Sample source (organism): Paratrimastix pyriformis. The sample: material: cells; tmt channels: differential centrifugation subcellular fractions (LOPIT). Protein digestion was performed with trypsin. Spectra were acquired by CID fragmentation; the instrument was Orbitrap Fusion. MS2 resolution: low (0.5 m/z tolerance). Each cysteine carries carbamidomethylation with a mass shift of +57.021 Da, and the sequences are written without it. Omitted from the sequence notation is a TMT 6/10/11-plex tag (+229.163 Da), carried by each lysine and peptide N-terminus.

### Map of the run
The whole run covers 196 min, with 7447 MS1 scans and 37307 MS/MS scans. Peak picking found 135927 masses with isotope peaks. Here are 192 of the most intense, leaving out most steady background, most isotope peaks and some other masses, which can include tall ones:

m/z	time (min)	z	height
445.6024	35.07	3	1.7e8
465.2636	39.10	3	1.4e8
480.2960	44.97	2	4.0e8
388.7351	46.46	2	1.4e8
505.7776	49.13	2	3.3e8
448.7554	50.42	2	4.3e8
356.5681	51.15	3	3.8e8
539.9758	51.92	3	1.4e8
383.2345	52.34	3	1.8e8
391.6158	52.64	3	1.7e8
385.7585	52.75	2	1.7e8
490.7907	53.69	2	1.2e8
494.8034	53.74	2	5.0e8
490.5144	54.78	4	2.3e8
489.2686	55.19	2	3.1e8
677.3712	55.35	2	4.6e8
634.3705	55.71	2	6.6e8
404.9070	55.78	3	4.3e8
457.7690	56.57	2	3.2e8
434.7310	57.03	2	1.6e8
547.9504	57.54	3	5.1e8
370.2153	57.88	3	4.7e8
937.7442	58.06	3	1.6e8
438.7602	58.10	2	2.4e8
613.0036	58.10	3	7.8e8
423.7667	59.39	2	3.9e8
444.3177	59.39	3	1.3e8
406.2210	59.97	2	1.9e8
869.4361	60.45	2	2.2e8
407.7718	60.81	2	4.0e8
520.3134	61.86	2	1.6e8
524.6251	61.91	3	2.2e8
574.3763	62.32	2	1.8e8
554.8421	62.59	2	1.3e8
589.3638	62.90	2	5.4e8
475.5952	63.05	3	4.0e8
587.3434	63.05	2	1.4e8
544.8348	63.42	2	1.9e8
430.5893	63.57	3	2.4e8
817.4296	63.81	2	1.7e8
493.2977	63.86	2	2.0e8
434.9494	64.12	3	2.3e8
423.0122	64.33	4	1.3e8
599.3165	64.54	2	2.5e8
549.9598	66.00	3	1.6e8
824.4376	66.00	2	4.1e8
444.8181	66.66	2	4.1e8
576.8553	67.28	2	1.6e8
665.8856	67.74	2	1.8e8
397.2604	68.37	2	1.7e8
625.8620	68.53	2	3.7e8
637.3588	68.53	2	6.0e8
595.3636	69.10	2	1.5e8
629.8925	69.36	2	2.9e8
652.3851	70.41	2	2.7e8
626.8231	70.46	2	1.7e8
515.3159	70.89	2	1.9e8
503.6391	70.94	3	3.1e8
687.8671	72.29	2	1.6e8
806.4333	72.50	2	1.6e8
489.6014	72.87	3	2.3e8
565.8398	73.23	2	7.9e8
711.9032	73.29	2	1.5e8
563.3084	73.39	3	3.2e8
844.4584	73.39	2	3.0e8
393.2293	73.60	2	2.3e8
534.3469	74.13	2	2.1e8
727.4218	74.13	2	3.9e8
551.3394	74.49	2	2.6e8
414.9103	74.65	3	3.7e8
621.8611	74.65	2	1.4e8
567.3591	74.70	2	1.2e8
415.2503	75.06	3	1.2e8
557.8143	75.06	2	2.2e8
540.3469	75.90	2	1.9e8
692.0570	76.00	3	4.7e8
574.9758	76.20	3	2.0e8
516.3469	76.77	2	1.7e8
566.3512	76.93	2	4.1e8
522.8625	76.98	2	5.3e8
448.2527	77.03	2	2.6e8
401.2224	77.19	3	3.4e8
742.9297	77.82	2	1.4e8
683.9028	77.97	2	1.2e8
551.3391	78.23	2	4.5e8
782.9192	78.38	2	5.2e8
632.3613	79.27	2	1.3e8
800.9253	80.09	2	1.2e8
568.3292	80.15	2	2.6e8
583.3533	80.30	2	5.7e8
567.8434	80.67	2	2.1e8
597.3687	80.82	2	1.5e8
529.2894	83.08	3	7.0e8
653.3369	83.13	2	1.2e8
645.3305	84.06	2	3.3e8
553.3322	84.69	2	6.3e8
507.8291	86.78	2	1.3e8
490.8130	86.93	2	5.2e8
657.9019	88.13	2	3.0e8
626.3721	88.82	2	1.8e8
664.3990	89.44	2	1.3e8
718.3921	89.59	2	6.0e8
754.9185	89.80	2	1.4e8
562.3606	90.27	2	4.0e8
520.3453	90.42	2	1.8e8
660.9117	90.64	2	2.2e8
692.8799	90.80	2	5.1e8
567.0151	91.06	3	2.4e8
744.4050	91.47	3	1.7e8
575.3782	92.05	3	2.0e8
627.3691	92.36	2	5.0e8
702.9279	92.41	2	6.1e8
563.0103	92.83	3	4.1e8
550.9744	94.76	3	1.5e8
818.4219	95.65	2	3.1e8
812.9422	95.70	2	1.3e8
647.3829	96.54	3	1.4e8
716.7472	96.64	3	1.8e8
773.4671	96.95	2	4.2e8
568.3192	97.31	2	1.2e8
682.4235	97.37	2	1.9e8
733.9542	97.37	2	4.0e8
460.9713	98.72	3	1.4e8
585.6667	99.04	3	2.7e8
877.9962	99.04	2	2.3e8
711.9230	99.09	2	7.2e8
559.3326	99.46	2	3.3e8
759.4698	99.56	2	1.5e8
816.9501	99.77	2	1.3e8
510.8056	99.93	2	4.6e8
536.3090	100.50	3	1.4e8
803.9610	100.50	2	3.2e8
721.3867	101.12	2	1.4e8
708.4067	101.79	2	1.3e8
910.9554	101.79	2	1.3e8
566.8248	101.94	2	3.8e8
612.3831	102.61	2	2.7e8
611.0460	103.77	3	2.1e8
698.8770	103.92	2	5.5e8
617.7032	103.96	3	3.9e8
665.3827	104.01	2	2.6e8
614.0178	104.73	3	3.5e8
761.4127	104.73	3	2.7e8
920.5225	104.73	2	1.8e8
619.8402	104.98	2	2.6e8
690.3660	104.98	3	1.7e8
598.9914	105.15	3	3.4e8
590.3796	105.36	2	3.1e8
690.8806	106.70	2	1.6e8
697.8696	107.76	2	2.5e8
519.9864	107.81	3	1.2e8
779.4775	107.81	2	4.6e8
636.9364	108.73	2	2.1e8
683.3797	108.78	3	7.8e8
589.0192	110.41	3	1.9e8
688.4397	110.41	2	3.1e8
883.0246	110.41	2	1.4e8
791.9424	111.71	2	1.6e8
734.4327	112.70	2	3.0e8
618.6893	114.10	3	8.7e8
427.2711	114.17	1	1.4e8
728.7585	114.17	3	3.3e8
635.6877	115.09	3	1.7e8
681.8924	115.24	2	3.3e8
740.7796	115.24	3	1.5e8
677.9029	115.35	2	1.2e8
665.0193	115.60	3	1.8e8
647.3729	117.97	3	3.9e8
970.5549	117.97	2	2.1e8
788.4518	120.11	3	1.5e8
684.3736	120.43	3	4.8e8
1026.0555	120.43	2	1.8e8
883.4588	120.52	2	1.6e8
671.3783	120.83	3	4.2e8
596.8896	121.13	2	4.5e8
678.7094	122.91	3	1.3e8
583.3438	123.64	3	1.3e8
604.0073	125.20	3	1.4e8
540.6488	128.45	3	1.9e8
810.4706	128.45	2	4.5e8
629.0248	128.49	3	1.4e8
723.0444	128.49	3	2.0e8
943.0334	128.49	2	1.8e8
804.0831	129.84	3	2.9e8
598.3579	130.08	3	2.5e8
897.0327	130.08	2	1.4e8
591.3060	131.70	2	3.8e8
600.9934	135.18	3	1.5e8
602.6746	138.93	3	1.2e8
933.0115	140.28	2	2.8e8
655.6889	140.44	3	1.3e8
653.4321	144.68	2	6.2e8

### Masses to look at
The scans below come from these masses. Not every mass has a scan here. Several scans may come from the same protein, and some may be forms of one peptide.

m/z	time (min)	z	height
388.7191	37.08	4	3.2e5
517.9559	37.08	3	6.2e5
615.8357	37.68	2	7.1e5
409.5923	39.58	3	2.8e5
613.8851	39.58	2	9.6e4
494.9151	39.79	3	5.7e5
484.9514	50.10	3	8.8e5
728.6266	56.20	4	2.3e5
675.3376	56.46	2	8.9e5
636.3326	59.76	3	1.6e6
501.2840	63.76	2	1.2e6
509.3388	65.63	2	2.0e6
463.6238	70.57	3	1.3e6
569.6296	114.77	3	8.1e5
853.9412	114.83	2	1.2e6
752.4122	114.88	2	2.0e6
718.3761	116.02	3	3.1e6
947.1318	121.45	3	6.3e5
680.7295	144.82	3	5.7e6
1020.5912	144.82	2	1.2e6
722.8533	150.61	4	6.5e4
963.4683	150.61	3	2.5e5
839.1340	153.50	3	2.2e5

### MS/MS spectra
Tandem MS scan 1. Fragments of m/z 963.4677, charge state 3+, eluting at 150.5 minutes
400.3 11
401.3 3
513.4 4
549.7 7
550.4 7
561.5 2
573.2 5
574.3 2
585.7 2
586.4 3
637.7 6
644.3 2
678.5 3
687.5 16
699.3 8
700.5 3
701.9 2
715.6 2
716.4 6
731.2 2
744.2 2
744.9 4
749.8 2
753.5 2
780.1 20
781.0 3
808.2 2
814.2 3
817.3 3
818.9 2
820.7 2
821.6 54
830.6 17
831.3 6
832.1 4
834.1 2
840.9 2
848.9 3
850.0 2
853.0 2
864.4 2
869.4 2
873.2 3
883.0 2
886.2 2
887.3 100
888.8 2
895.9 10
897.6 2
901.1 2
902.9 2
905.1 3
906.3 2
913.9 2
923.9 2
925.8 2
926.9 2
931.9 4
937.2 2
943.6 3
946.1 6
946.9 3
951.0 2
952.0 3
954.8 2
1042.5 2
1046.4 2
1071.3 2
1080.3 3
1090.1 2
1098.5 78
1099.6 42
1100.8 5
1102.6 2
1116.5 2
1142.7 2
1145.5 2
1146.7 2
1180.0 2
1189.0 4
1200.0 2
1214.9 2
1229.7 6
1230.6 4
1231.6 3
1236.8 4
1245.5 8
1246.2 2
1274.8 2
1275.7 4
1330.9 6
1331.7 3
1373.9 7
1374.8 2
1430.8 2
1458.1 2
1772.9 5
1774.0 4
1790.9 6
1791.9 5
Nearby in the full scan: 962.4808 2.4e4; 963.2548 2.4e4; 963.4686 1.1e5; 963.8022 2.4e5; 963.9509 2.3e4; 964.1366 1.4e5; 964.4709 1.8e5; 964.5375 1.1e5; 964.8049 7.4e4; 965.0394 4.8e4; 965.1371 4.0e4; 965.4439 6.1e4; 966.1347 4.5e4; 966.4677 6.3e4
Suggested sequence: LAAEAEEMAEVGGATMPPEMMLPQR
Probability correct: 99%
Peak assignments: 400.3 is y3; 513.4 is y4; 1098.5 is y9; 1229.7 is y10; 1330.9 is y11; 808.2 is y15^2; 943.6 is b7; 1274.8 is b10; 1373.9 is b11; 687.5 is b11^2; 1430.8 is b12; 780.1 is b14^2; 830.6 is b15^2; 1790.9 is b16; 895.9 is b16^2; 1245.5 is b22^2; 821.6 is b15-H2O^2; 1772.9 is b16-H2O; 887.3 is b16-H2O^2; 401.3 is y3 iso1; 1099.6 is y9 iso1; 1230.6 is y10 iso1; 1374.8 is b11 iso1; 1774.0 is b16-H2O iso1; 1791.9 is b16 iso1

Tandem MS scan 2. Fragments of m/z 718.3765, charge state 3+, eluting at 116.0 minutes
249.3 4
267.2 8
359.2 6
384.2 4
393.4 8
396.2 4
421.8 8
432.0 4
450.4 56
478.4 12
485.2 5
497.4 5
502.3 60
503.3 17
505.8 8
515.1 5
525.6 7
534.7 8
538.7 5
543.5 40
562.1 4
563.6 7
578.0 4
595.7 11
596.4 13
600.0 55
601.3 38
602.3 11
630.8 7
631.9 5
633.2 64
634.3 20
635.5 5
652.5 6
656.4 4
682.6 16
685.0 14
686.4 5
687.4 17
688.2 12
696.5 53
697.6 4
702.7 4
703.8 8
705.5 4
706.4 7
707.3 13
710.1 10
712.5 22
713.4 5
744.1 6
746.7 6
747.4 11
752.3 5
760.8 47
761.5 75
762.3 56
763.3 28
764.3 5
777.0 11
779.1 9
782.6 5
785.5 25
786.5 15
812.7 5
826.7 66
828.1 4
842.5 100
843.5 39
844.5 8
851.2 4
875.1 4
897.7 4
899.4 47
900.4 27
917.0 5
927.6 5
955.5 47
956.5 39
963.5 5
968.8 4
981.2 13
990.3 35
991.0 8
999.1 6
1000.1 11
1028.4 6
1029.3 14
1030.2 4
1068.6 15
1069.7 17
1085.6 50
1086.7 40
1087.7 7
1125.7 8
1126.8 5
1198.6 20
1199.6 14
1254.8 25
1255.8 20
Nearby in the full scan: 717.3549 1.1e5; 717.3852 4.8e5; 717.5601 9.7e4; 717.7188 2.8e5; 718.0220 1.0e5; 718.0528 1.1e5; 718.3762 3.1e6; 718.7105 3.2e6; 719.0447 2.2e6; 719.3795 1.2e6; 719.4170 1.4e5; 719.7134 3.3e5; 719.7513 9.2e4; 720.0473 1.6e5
Suggested sequence: ELELAGILGEHEMPTER
Probability correct: 99%
Peak assignments: 502.3 is y4; 633.2 is y5; 762.3 is y6; 899.4 is y7; 450.4 is y7^2; 1028.4 is y8; 1085.6 is y9; 543.5 is y9^2; 1198.6 is y10; 600.0 is y10^2; 656.4 is y11^2; 685.0 is y12^2; 777.0 is y14^2; 359.2 is b1; 601.3 is b3; 785.5 is b5; 842.5 is b6; 421.8 is b6^2; 955.5 is b7; 478.4 is b7^2; 1068.6 is b8; 1125.7 is b9; 1254.8 is b10; 696.5 is b11^2; 760.8 is b12^2; 826.7 is b13^2; 875.1 is b14^2; 990.3 is b16^2; 687.4 is b11-H2O^2; 981.2 is b16-H2O^2; 686.4 is a4; 712.5 is precursor-H2O^3; 503.3 is y4 iso1; 602.3 is b3 iso1; 634.3 is y5 iso1; 763.3 is y6 iso1; 786.5 is b5 iso1; 843.5 is b6 iso1; 900.4 is y7 iso1; 1086.7 is y9 iso1; 1126.8 is b9 iso1; 1199.6 is y10 iso1; 1255.8 is b10 iso1

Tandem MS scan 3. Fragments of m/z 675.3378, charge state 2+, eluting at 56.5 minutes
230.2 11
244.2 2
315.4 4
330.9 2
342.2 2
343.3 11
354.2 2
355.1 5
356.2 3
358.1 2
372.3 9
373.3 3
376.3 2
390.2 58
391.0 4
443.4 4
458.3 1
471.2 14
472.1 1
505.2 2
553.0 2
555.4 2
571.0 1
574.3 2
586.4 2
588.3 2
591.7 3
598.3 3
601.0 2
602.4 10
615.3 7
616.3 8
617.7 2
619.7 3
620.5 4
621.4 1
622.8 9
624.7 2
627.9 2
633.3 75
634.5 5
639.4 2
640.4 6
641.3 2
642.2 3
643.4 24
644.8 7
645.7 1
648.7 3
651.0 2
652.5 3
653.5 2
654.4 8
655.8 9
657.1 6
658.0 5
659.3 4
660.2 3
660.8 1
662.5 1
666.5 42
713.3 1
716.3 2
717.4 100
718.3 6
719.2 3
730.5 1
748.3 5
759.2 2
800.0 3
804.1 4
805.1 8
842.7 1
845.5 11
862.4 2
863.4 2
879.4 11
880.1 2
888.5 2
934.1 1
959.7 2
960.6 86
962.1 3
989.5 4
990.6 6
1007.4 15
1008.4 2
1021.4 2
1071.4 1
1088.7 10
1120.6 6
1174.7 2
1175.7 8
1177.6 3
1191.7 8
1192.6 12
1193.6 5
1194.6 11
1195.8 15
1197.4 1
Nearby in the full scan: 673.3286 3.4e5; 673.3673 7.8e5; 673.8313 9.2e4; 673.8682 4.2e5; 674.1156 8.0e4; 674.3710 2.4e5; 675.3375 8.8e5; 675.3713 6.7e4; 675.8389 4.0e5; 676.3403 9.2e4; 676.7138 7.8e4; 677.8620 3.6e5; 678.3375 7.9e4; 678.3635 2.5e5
Suggested sequence: LQMDQDQSR
Probability correct: 99%
Peak assignments: 390.2 is y3; 505.2 is y4; 633.3 is y5; 748.3 is y6; 879.4 is y7; 1007.4 is y8; 343.3 is b1; 471.2 is b2; 602.4 is b3; 717.4 is b4; 845.5 is b5; 960.6 is b6; 1088.7 is b7; 1175.7 is b8; 372.3 is y3-H2O; 615.3 is y5-H2O; 616.3 is y5-NH3; 989.5 is y8-H2O; 443.4 is a2; 666.5 is precursor-H2O^2; 391.0 is y3 iso1; 472.1 is b2 iso1; 718.3 is b4 iso1; 1008.4 is y8 iso1

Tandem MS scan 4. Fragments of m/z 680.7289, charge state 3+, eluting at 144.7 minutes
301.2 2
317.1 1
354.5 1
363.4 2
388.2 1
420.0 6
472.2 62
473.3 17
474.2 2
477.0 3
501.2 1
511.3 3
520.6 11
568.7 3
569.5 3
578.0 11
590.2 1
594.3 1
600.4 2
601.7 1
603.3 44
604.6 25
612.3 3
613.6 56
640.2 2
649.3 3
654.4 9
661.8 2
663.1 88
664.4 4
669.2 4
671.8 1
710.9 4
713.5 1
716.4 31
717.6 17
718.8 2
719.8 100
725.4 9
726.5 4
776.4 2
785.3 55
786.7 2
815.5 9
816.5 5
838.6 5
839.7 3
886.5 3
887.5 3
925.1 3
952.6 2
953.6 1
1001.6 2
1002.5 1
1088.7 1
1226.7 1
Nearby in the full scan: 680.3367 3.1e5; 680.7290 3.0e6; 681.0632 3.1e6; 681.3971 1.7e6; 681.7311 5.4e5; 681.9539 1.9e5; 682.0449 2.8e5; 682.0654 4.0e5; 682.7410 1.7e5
Suggested sequence: APLTILNSDAVLMPTVR
Probability correct: 99%
Peak assignments: 472.2 is y4; 603.3 is y5; 716.4 is y6; 815.5 is y7; 886.5 is y8; 1001.6 is y9; 301.2 is b1; 511.3 is b3; 612.3 is b4; 725.4 is b5; 838.6 is b6; 952.6 is b7; 520.6 is b8^2; 578.0 is b9^2; 613.6 is b10^2; 663.1 is b11^2; 719.8 is b12^2; 785.3 is b13^2; 649.3 is y12-H2O^2; 568.7 is b9-H2O^2; 604.6 is b10-H2O^2; 654.4 is b11-H2O^2 or b11-NH3^2; 473.3 is y4 iso1; 717.6 is y6 iso1; 726.5 is b5 iso1; 816.5 is y7 iso1; 839.7 is b6 iso1; 953.6 is b7 iso1; 1002.5 is y9 iso1

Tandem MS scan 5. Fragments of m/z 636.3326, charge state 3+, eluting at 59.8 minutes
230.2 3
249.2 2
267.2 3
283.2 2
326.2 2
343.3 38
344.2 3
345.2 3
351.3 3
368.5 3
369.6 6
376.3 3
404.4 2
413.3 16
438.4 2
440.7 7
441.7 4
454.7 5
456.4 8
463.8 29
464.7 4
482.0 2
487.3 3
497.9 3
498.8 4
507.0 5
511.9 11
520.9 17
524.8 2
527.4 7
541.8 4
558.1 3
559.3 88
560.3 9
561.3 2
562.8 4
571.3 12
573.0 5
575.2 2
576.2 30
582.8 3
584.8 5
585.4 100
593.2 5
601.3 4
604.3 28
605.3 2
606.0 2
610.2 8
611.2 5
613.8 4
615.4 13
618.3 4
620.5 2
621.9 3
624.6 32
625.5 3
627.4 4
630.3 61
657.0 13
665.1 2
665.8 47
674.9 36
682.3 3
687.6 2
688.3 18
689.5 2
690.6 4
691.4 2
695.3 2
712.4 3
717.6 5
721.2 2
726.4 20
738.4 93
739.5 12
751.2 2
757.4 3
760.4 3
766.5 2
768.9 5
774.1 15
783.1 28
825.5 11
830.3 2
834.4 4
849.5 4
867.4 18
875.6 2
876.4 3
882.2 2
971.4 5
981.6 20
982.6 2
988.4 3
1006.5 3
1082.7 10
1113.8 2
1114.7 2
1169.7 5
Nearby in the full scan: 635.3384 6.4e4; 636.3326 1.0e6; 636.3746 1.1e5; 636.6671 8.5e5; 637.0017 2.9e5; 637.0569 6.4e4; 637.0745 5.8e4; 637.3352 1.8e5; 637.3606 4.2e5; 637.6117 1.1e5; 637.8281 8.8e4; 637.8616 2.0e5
Suggested sequence: TLDEHTNEPNAIPAR
Probability correct: 99%
Peak assignments: 343.3 is y3; 527.4 is y5; 738.4 is y7; 867.4 is y8; 981.6 is y9; 541.8 is y10^2; 610.2 is y11^2; 674.9 is y12^2; 559.3 is b3; 688.3 is b4; 825.5 is b5; 413.3 is b5^2; 463.8 is b6^2; 520.9 is b7^2; 585.4 is b8^2; 726.4 is b11^2; 783.1 is b12^2; 665.8 is y12-H2O^2; 511.9 is b7-H2O^2; 576.2 is b8-H2O^2; 774.1 is b12-H2O^2; 630.3 is precursor-H2O^3; 560.3 is b3 iso1; 689.5 is b4 iso1; 739.5 is y7 iso1; 982.6 is y9 iso1

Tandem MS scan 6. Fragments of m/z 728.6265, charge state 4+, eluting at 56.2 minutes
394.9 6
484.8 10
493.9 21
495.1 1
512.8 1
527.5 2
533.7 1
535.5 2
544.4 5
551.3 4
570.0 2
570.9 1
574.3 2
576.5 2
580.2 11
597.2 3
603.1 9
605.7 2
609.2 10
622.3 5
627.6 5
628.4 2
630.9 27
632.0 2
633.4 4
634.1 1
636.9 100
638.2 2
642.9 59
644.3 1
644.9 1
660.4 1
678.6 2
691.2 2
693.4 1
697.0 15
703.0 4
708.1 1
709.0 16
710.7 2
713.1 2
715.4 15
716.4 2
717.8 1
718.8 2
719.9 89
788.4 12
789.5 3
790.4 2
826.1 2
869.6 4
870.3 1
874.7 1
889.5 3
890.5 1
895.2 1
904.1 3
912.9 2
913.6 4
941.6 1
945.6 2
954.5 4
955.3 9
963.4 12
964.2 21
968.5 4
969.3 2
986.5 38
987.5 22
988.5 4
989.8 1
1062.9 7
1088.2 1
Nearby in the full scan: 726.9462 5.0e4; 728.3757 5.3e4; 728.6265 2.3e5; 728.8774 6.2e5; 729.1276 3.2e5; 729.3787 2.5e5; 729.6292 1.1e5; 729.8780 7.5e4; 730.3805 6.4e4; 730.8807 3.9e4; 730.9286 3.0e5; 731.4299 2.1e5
Suggested sequence: TQHAKPTIDEASSTPTPDGQTDR
Probability correct: 95%
Peak assignments: 788.4 is y7; 394.9 is y7^2; 889.5 is y8; 986.5 is y9; 493.9 is y9^2; 544.4 is y10^2; 869.6 is b12^2; 580.2 is b12^3; 912.9 is b13^2; 609.2 is b13^3; 963.4 is b14^2; 642.9 is b14^3; 709.0 is b16^3; 968.5 is y9-H2O; 603.1 is b7-H2O^2 or b13-H2O^3; 789.5 is y7 iso1; 890.5 is y8 iso1; 969.3 is y9-H2O iso1; 987.5 is y9 iso1

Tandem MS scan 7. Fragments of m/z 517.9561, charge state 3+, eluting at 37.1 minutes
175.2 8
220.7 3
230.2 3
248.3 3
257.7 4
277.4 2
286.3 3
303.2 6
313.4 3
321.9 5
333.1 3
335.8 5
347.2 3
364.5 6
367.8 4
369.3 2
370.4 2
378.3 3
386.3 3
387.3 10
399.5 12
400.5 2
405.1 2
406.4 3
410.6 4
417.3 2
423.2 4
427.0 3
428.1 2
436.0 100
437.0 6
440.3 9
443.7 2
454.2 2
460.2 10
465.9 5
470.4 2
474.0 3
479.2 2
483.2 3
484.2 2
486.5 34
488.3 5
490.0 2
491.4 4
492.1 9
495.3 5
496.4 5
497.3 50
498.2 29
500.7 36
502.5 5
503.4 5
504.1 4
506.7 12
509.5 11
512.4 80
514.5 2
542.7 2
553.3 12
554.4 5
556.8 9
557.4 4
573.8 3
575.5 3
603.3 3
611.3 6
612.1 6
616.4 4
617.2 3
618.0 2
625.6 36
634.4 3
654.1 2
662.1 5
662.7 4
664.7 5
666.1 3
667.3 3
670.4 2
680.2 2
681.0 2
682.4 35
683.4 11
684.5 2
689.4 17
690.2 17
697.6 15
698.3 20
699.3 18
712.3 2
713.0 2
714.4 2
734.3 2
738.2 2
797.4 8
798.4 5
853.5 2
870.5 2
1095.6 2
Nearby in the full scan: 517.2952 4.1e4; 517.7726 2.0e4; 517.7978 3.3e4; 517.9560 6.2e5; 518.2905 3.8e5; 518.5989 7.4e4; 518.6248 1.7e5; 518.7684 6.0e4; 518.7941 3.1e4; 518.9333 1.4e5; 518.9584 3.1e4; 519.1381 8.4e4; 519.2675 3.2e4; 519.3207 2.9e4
Suggested sequence: RQQLDELHQR
Probability correct: 99%
Peak assignments: 175.2 is y1; 303.2 is y2; 440.3 is y3; 553.3 is y4; 682.4 is y5; 797.4 is y6; 399.5 is y6^2; 386.3 is b1; 870.5 is b5; 436.0 is b5^2; 500.7 is b6^2; 556.8 is b7^2; 625.6 is b8^2; 689.4 is b9^2; 460.2 is b9^3; 423.2 is y3-NH3; 497.3 is b2-NH3; 486.5 is a2; 554.4 is y4 iso1; 683.4 is y5 iso1; 798.4 is y6 iso1

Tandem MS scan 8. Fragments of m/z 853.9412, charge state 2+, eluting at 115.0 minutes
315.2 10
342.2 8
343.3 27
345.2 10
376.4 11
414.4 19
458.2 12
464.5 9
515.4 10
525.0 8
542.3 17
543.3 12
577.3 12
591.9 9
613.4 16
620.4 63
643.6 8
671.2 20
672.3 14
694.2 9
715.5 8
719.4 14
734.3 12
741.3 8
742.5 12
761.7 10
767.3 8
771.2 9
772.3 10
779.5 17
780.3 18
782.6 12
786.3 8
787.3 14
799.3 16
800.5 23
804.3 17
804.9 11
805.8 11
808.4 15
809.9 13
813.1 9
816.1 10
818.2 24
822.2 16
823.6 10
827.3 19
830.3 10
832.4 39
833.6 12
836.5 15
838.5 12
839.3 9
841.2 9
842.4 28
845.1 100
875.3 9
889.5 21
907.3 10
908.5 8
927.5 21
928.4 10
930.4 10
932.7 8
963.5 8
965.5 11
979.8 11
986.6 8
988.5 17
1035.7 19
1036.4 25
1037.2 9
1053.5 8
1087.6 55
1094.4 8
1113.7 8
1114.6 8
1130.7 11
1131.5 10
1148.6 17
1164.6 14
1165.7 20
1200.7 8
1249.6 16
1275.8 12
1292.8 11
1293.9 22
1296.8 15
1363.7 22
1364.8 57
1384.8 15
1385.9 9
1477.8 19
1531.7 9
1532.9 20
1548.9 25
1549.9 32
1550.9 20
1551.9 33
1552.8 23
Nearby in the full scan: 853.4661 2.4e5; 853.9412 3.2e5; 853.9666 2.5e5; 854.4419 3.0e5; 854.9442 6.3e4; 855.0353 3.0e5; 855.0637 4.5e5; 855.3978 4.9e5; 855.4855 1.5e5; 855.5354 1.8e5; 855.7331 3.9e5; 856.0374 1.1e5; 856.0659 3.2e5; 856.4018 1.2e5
Suggested sequence: DLTCVGPDAFNIR
Probability correct: 98%
Peak assignments: 620.4 is y5; 832.4 is y7; 889.5 is y8; 988.5 is y9; 1148.6 is y10; 1249.6 is y11; 345.2 is b1; 458.2 is b2; 719.4 is b4; 875.3 is b6; 1087.6 is b8; 1532.9 is b12; 800.5 is b5-H2O; 845.1 is precursor-H2O^2

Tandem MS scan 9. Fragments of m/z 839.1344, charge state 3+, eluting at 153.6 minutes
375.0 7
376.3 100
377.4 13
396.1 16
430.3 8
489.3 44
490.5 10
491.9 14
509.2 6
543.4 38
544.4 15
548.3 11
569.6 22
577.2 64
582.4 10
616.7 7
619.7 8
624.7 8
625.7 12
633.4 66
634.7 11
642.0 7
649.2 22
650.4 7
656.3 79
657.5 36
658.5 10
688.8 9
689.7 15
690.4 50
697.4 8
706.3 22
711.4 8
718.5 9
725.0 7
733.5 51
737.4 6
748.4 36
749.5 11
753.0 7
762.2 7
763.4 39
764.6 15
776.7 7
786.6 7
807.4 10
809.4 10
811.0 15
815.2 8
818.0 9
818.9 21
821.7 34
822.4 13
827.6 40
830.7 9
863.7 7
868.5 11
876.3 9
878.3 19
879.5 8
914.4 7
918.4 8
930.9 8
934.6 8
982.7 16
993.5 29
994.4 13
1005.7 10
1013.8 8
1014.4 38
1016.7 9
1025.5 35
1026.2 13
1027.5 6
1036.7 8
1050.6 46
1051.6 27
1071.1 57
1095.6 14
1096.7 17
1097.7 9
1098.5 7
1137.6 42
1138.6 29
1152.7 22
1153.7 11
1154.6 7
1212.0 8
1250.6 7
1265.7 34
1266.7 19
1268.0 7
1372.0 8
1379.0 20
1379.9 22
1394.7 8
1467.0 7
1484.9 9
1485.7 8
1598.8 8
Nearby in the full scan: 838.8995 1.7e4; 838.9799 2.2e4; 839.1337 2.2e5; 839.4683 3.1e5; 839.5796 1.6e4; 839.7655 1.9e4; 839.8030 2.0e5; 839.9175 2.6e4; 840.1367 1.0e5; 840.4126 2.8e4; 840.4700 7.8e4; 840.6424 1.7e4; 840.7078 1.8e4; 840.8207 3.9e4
Suggested sequence: SLLLPNDLGLLSGDDGGCIK
Probability correct: 99%
Peak assignments: 376.3 is y1; 489.3 is y2; 706.3 is y4; 763.4 is y5; 993.5 is y7; 1050.6 is y8; 1137.6 is y9; 1250.6 is y10; 625.7 is y10^2; 430.3 is b2; 543.4 is b3; 656.3 is b4; 982.7 is b7; 1095.6 is b8; 1152.7 is b9; 1265.7 is b10; 633.4 is b10^2; 1379.0 is b11; 690.4 is b11^2; 733.5 is b12^2; 762.2 is b13^2; 1014.4 is b18^2; 753.0 is b13-H2O^2; 377.4 is y1 iso1; 490.5 is y2 iso1; 544.4 is b3 iso1; 657.5 is b4 iso1; 994.4 is y7 iso1; 1051.6 is y8 iso1; 1138.6 is y9 iso1; 1153.7 is b9 iso1; 1266.7 is b10 iso1

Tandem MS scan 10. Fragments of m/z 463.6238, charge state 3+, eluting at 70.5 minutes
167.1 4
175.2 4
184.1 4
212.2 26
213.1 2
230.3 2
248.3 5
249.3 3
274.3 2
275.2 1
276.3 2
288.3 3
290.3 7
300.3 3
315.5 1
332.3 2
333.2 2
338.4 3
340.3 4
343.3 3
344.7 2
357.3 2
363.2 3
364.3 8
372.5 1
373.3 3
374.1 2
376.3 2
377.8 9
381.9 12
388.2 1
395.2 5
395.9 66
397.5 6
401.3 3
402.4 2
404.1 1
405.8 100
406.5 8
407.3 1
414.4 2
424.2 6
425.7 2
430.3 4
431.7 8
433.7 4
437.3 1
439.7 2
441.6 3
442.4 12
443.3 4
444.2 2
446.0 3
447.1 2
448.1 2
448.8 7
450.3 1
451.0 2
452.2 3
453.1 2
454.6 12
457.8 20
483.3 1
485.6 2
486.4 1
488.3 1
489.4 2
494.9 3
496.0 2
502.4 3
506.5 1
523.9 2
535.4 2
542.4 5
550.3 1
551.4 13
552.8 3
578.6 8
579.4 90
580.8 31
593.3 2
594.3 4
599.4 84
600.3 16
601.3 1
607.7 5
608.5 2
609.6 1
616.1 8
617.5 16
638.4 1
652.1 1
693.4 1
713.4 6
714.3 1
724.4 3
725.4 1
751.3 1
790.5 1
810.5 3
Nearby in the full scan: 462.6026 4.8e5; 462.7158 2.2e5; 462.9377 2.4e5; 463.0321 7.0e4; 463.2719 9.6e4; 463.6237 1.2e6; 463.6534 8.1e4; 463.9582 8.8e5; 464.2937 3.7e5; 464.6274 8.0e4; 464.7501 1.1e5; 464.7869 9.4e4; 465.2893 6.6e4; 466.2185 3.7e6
Suggested sequence: LVHPNPTIIR
Probability correct: 99%
Peak assignments: 175.2 is y1; 288.3 is y2; 401.3 is y3; 502.4 is y4; 599.4 is y5; 300.3 is y5^2; 713.4 is y6; 810.5 is y7; 405.8 is y7^2; 343.3 is b1; 442.4 is b2; 579.4 is b3; 395.9 is b5^2; 551.4 is b8^2 or a3; 457.8 is precursor-H2O^3; 443.3 is b2 iso1; 600.3 is y5 iso1; 714.3 is y6 iso1

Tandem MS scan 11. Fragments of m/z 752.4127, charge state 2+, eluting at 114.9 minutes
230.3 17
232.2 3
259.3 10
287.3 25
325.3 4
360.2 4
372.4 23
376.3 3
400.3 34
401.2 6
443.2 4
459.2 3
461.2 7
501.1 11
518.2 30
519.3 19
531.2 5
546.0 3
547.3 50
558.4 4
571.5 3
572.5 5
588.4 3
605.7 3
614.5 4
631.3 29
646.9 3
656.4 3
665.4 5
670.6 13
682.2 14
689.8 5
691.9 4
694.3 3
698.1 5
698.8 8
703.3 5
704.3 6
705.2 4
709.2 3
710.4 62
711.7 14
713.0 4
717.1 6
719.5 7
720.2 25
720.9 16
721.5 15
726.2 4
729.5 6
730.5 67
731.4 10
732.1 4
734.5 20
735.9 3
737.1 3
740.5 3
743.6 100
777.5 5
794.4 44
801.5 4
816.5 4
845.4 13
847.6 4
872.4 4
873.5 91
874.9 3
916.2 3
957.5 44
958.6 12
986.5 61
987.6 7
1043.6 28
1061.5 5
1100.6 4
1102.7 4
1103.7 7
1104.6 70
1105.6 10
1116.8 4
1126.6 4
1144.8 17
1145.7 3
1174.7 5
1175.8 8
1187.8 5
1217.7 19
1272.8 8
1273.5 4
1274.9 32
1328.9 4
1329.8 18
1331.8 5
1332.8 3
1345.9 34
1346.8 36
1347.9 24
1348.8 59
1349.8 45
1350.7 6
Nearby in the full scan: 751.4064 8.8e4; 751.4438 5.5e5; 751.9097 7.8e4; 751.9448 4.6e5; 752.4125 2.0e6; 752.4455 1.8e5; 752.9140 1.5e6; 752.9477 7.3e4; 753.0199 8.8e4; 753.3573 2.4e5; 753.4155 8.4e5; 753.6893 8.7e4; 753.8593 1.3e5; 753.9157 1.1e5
Suggested sequence: GLFYYIGTQGR
Probability correct: 65%
Other candidates: GLFYYLGTQGR - 35%
Leucine and isoleucine cannot be told apart here.
Peak assignments (first sequence): 232.2 is y2; 360.2 is y3; 461.2 is y4; 518.2 is y5; 631.3 is y6; 794.4 is y7; 957.5 is y8; 1104.6 is y9; 1217.7 is y10; 287.3 is b1; 400.3 is b2; 547.3 is b3; 710.4 is b4; 873.5 is b5; 986.5 is b6; 1043.6 is b7; 1144.8 is b8; 1272.8 is b9; 1329.8 is b10; 777.5 is y7-NH3; 1126.6 is b8-H2O; 259.3 is a1; 372.4 is a2; 743.6 is precursor-H2O^2; 401.2 is b2 iso1; 958.6 is y8 iso1; 987.6 is b6 iso1; 1105.6 is y9 iso1; 1145.7 is b8 iso1

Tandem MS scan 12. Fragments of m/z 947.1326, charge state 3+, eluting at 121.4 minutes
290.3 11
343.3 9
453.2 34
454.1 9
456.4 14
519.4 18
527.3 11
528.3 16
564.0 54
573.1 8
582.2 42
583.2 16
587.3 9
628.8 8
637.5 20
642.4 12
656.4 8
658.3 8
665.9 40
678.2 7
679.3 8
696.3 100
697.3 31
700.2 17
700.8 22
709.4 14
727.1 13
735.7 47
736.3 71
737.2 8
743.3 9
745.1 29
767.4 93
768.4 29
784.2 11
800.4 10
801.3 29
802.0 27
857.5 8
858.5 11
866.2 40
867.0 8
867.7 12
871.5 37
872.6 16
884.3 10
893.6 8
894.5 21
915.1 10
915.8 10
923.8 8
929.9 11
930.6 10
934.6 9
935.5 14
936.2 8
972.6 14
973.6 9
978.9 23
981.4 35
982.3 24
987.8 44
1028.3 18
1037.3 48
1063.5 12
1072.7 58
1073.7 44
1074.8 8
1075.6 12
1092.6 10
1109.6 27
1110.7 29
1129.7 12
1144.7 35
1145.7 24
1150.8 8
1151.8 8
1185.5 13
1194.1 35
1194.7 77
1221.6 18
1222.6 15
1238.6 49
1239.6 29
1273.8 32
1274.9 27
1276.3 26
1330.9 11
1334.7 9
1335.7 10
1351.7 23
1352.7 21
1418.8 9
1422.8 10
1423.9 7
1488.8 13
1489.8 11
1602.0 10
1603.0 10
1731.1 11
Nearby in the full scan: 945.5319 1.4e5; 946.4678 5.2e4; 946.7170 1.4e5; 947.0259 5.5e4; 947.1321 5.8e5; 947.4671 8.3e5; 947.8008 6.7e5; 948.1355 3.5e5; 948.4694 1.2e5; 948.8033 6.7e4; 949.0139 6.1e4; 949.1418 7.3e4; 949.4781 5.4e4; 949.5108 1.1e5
Suggested sequence: LIADTQTTAEGSALEQDVANEYDR
Probability correct: 99%
Peak assignments: 290.3 is y2; 453.2 is y3; 582.2 is y4; 696.3 is y5; 767.4 is y6; 981.4 is y8; 1109.6 is y9; 1238.6 is y10; 1351.7 is y11; 1422.8 is y12; 784.2 is y14^2; 884.3 is y16^2; 934.6 is y17^2; 343.3 is b1; 456.4 is b2; 527.3 is b3; 642.4 is b4; 743.3 is b5; 871.5 is b6; 972.6 is b7; 1144.7 is b9; 573.1 is b9^2; 1273.8 is b10; 1330.9 is b11; 665.9 is b11^2; 709.4 is b12^2; 1488.8 is b13; 745.1 is b13^2; 1602.0 is b14; 801.3 is b14^2; 1731.1 is b15; 929.9 is b16^2; 987.8 is b17^2; 1037.3 is b18^2; 1072.7 is b19^2; 1129.7 is b20^2; 1194.1 is b21^2; 678.2 is y5-H2O; 679.3 is y5-NH3; 1334.7 is y11-NH3; 1028.3 is b18-H2O^2; 1063.5 is b19-H2O^2; 866.2 is b15^2 or y7; 454.1 is y3 iso1; 583.2 is y4 iso1; 697.3 is y5 iso1; 768.4 is y6 iso1; 872.6 is b6 iso1; 973.6 is b7 iso1; 982.3 is y8 iso1; 1145.7 is b9 iso1; 1239.6 is y10 iso1; 1274.9 is b10 iso1; 1352.7 is y11 iso1; 1423.9 is y12 iso1; 1489.8 is b13 iso1; 1603.0 is b14 iso1

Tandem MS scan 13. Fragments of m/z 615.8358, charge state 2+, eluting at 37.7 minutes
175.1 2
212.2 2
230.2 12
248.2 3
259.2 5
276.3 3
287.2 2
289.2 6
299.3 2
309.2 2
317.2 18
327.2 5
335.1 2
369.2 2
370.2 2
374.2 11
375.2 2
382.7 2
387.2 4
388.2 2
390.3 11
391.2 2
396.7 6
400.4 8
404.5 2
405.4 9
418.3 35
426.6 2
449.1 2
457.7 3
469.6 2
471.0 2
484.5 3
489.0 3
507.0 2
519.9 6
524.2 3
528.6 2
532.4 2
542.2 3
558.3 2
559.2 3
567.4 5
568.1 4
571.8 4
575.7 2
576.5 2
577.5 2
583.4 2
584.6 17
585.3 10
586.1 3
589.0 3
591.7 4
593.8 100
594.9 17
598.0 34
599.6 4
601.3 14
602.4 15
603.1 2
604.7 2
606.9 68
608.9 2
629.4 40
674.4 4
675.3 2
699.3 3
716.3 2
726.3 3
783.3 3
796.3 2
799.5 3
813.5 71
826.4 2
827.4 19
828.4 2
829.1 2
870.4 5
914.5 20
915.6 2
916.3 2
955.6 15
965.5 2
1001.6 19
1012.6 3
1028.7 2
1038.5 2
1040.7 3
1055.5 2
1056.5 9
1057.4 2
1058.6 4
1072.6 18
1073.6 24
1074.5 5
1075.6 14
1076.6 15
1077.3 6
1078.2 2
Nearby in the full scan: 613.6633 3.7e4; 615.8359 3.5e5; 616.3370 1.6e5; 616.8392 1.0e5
Suggested sequence: STPNPTQTR
Probability correct: 99%
Peak assignments: 276.3 is y2; 602.4 is y5; 813.5 is y7; 914.5 is y8; 457.7 is y8^2; 317.2 is b1; 418.3 is b2; 629.4 is b4; 827.4 is b6; 955.6 is b7; 1056.5 is b8; 259.2 is y2-NH3; 387.2 is y3-NH3; 585.3 is y5-NH3; 400.4 is b2-H2O; 289.2 is a1; 390.3 is a2; 799.5 is a6; 606.9 is precursor-H2O^2; 828.4 is b6 iso1; 915.6 is y8 iso1; 1057.4 is b8 iso1

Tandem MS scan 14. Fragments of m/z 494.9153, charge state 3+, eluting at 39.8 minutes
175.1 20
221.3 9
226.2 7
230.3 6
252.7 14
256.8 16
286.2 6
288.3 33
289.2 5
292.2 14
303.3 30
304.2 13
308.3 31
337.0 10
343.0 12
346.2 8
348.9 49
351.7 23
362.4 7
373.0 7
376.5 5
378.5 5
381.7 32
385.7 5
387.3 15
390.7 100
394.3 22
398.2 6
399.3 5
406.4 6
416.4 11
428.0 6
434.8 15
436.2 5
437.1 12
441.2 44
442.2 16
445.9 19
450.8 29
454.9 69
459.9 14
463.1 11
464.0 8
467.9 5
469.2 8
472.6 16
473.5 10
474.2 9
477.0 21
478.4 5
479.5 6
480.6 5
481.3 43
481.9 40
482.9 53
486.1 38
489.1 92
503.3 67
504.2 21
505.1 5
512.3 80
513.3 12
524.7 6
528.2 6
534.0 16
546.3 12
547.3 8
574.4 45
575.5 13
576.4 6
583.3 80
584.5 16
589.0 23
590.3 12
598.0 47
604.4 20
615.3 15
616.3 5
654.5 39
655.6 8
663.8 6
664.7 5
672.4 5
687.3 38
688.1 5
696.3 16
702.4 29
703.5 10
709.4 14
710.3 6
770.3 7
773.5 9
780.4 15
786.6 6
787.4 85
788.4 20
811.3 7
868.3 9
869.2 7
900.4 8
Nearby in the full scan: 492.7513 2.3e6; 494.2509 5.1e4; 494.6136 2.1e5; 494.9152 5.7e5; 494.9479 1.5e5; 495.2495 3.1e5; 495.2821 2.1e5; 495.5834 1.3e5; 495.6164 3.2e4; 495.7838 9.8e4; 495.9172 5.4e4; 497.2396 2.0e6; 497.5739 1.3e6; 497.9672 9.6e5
Suggested sequence: CPQGDLAAHER
Probability correct: 99%
Peak assignments: 175.1 is y1; 441.2 is y3; 221.3 is y3^2; 512.3 is y4; 256.8 is y4^2; 583.3 is y5; 292.2 is y5^2; 696.3 is y6; 348.9 is y6^2; 811.3 is y7; 406.4 is y7^2; 868.3 is y8; 434.8 is y8^2; 615.3 is b3; 672.4 is b4; 787.4 is b5; 394.3 is b5^2; 900.4 is b6; 450.8 is b6^2; 486.1 is b7^2; 590.3 is b9^2; 286.2 is y2-H2O; 469.2 is b2-H2O; 489.1 is precursor-H2O^3; 442.2 is y3 iso1; 513.3 is y4 iso1; 584.5 is y5 iso1; 616.3 is b3 iso1; 788.4 is b5 iso1

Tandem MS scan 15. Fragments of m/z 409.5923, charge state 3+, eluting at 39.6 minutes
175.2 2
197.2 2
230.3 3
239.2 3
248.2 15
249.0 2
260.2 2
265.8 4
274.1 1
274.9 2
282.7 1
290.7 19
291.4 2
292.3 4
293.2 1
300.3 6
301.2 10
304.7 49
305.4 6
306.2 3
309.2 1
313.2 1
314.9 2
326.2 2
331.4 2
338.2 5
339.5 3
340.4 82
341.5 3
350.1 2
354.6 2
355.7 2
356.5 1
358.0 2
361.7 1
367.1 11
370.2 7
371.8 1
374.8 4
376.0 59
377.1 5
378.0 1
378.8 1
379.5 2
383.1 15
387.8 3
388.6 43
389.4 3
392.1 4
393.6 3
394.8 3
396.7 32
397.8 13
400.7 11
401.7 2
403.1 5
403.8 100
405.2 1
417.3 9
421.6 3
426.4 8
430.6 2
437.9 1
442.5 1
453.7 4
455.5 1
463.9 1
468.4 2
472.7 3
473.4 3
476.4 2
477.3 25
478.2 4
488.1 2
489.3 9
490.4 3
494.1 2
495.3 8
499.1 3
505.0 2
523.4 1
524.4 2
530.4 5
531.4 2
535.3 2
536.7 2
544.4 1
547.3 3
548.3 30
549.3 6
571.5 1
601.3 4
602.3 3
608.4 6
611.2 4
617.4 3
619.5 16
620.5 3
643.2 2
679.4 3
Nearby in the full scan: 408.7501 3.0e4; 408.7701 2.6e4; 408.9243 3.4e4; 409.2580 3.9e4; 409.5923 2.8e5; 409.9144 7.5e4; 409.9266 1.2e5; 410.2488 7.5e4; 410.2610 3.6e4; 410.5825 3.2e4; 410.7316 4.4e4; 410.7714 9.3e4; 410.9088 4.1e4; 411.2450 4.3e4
Suggested sequence: HQLAATK
Probability correct: 99%
Peak assignments: 477.3 is y2; 548.3 is y3; 619.5 is y4; 367.1 is b1; 495.3 is b2; 248.2 is b2^2; 608.4 is b3; 304.7 is b3^2; 679.4 is b4; 340.4 is b4^2; 376.0 is b5^2; 301.2 is y4-H2O^2; 417.3 is b6-H2O^2; 403.8 is precursor-H2O^3; 549.3 is y3 iso1; 620.5 is y4 iso1

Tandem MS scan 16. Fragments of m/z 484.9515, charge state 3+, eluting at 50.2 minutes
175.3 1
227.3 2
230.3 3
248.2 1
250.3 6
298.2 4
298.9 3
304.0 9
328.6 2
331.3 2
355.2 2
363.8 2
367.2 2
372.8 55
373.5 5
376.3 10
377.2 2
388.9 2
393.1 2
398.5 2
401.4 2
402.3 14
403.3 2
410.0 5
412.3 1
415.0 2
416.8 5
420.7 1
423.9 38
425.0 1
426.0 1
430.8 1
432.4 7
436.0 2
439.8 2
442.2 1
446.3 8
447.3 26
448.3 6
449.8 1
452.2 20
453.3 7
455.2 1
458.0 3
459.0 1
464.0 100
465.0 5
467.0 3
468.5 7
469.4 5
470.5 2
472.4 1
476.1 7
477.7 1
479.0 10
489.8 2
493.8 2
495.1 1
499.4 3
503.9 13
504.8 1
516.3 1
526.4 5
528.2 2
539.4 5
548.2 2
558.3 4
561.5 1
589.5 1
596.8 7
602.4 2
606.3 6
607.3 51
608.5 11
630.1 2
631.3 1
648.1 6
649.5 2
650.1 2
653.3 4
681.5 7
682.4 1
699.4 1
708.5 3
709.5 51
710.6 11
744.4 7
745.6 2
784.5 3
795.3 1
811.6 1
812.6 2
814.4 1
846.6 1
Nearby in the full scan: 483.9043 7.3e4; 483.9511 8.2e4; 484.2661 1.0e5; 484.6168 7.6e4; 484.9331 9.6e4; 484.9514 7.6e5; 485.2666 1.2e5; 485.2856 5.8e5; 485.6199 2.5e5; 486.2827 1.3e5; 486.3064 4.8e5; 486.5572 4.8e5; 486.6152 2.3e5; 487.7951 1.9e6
Suggested sequence: TAPPIHCAK
Probability correct: 99%
Peak assignments: 376.3 is y1; 447.3 is y2; 607.3 is y3; 744.4 is y4; 372.8 is y4^2; 526.4 is y7^2; 402.3 is b2; 499.4 is b3; 709.5 is b5; 423.9 is b6^2; 503.9 is b7^2; 539.4 is b8^2; 479.0 is precursor-H2O^3; 377.2 is y1 iso1; 403.3 is b2 iso1; 448.3 is y2 iso1; 608.5 is y3 iso1; 710.6 is b5 iso1; 745.6 is y4 iso1

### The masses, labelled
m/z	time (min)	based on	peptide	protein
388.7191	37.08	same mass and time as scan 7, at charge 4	RQQLDELHQR	Cilia- and flagella-associated protein 57 (A0ABQ8UFZ9)
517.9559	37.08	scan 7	RQQLDELHQR	Cilia- and flagella-associated protein 57 (A0ABQ8UFZ9)
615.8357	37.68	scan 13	STPNPTQTR	BIVM-ERCC5 protein (A0ABQ8UUZ5)
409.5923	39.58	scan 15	HQLAATK	E3 ubiquitin-protein ligase HECTD1 (A0ABQ8UI26)
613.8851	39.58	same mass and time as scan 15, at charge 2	HQLAATK	E3 ubiquitin-protein ligase HECTD1 (A0ABQ8UI26)
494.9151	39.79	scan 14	CPQGDLAAHER	E3 ubiquitin-protein ligase HECTD1 (A0ABQ8UI26)
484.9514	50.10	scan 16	TAPPIHCAK	BIVM-ERCC5 protein (A0ABQ8UUZ5)
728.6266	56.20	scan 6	TQHAKPTIDEASSTPTPDGQTDR	BIVM-ERCC5 protein (A0ABQ8UUZ5)
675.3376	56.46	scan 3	LQMDQDQSR	Cilia- and flagella-associated protein 57 (A0ABQ8UFZ9)
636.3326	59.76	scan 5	TLDEHTNEPNAIPAR	E3 ubiquitin-protein ligase HECTD1 (A0ABQ8UI26)
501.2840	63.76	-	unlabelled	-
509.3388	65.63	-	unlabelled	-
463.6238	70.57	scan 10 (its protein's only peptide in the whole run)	LVHPNPTIIR	Nedd8 conjugating enzyme (A0ABQ8UCY5) (rests on one peptide)
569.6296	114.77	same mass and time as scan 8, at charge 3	DLTCVGPDAFNIR	BIVM-ERCC5 protein (A0ABQ8UUZ5)
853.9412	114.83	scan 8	DLTCVGPDAFNIR	BIVM-ERCC5 protein (A0ABQ8UUZ5)
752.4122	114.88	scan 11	GLFYYIGTQGR (I or L uncertain)	E3 ubiquitin-protein ligase HECTD1 (A0ABQ8UI26)
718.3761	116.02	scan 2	ELELAGILGEHEMPTER	Coatomer subunit delta (CopD) (A0ABQ8UIF6)
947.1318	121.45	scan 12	LIADTQTTAEGSALEQDVANEYDR	Cilia- and flagella-associated protein 57 (A0ABQ8UFZ9)
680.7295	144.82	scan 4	APLTILNSDAVLMPTVR	Uncharacterized protein (A0ABQ8UC45)
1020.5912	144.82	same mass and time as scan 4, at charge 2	APLTILNSDAVLMPTVR	Uncharacterized protein (A0ABQ8UC45)
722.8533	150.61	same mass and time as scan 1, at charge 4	LAAEAEEMAEVGGATMPPEMMLPQR	Uncharacterized protein (A0ABQ8UC45)
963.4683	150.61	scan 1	LAAEAEEMAEVGGATMPPEMMLPQR	Uncharacterized protein (A0ABQ8UC45)
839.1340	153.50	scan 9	SLLLPNDLGLLSGDDGGCIK	Coatomer subunit delta (CopD) (A0ABQ8UIF6)

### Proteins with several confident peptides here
- Scans 1 and 4: 2 peptides of Uncharacterized protein (PAPYR_9609, A0ABQ8UC45). These scans cover residues 20-61 of its 305 residues.
- Scans 2 and 9: 2 peptides of Coatomer subunit delta (CopD) (PAPYR_8079, A0ABQ8UIF6). These scans cover residues 193-212 and 346-362 of its 507 residues.
- Scans 3, 7 and 12: 3 peptides of Cilia- and flagella-associated protein 57 (PAPYR_6134, A0ABQ8UFZ9). These scans cover residues 574-583, 643-651 and 900-923 of its 1096 residues.
- Scans 5, 11, 14 and 15: 4 peptides of E3 ubiquitin-protein ligase HECTD1 (PAPYR_6347, A0ABQ8UI26). These scans cover residues 166-176, 188-194, 407-417 and 509-523 of its 574 residues.
- Scans 6, 8, 13 and 16: 4 peptides of BIVM-ERCC5 protein (PAPYR_143, A0ABQ8UUZ5). These scans cover residues 31-62, 350-358 and 365-377 of its 525 residues.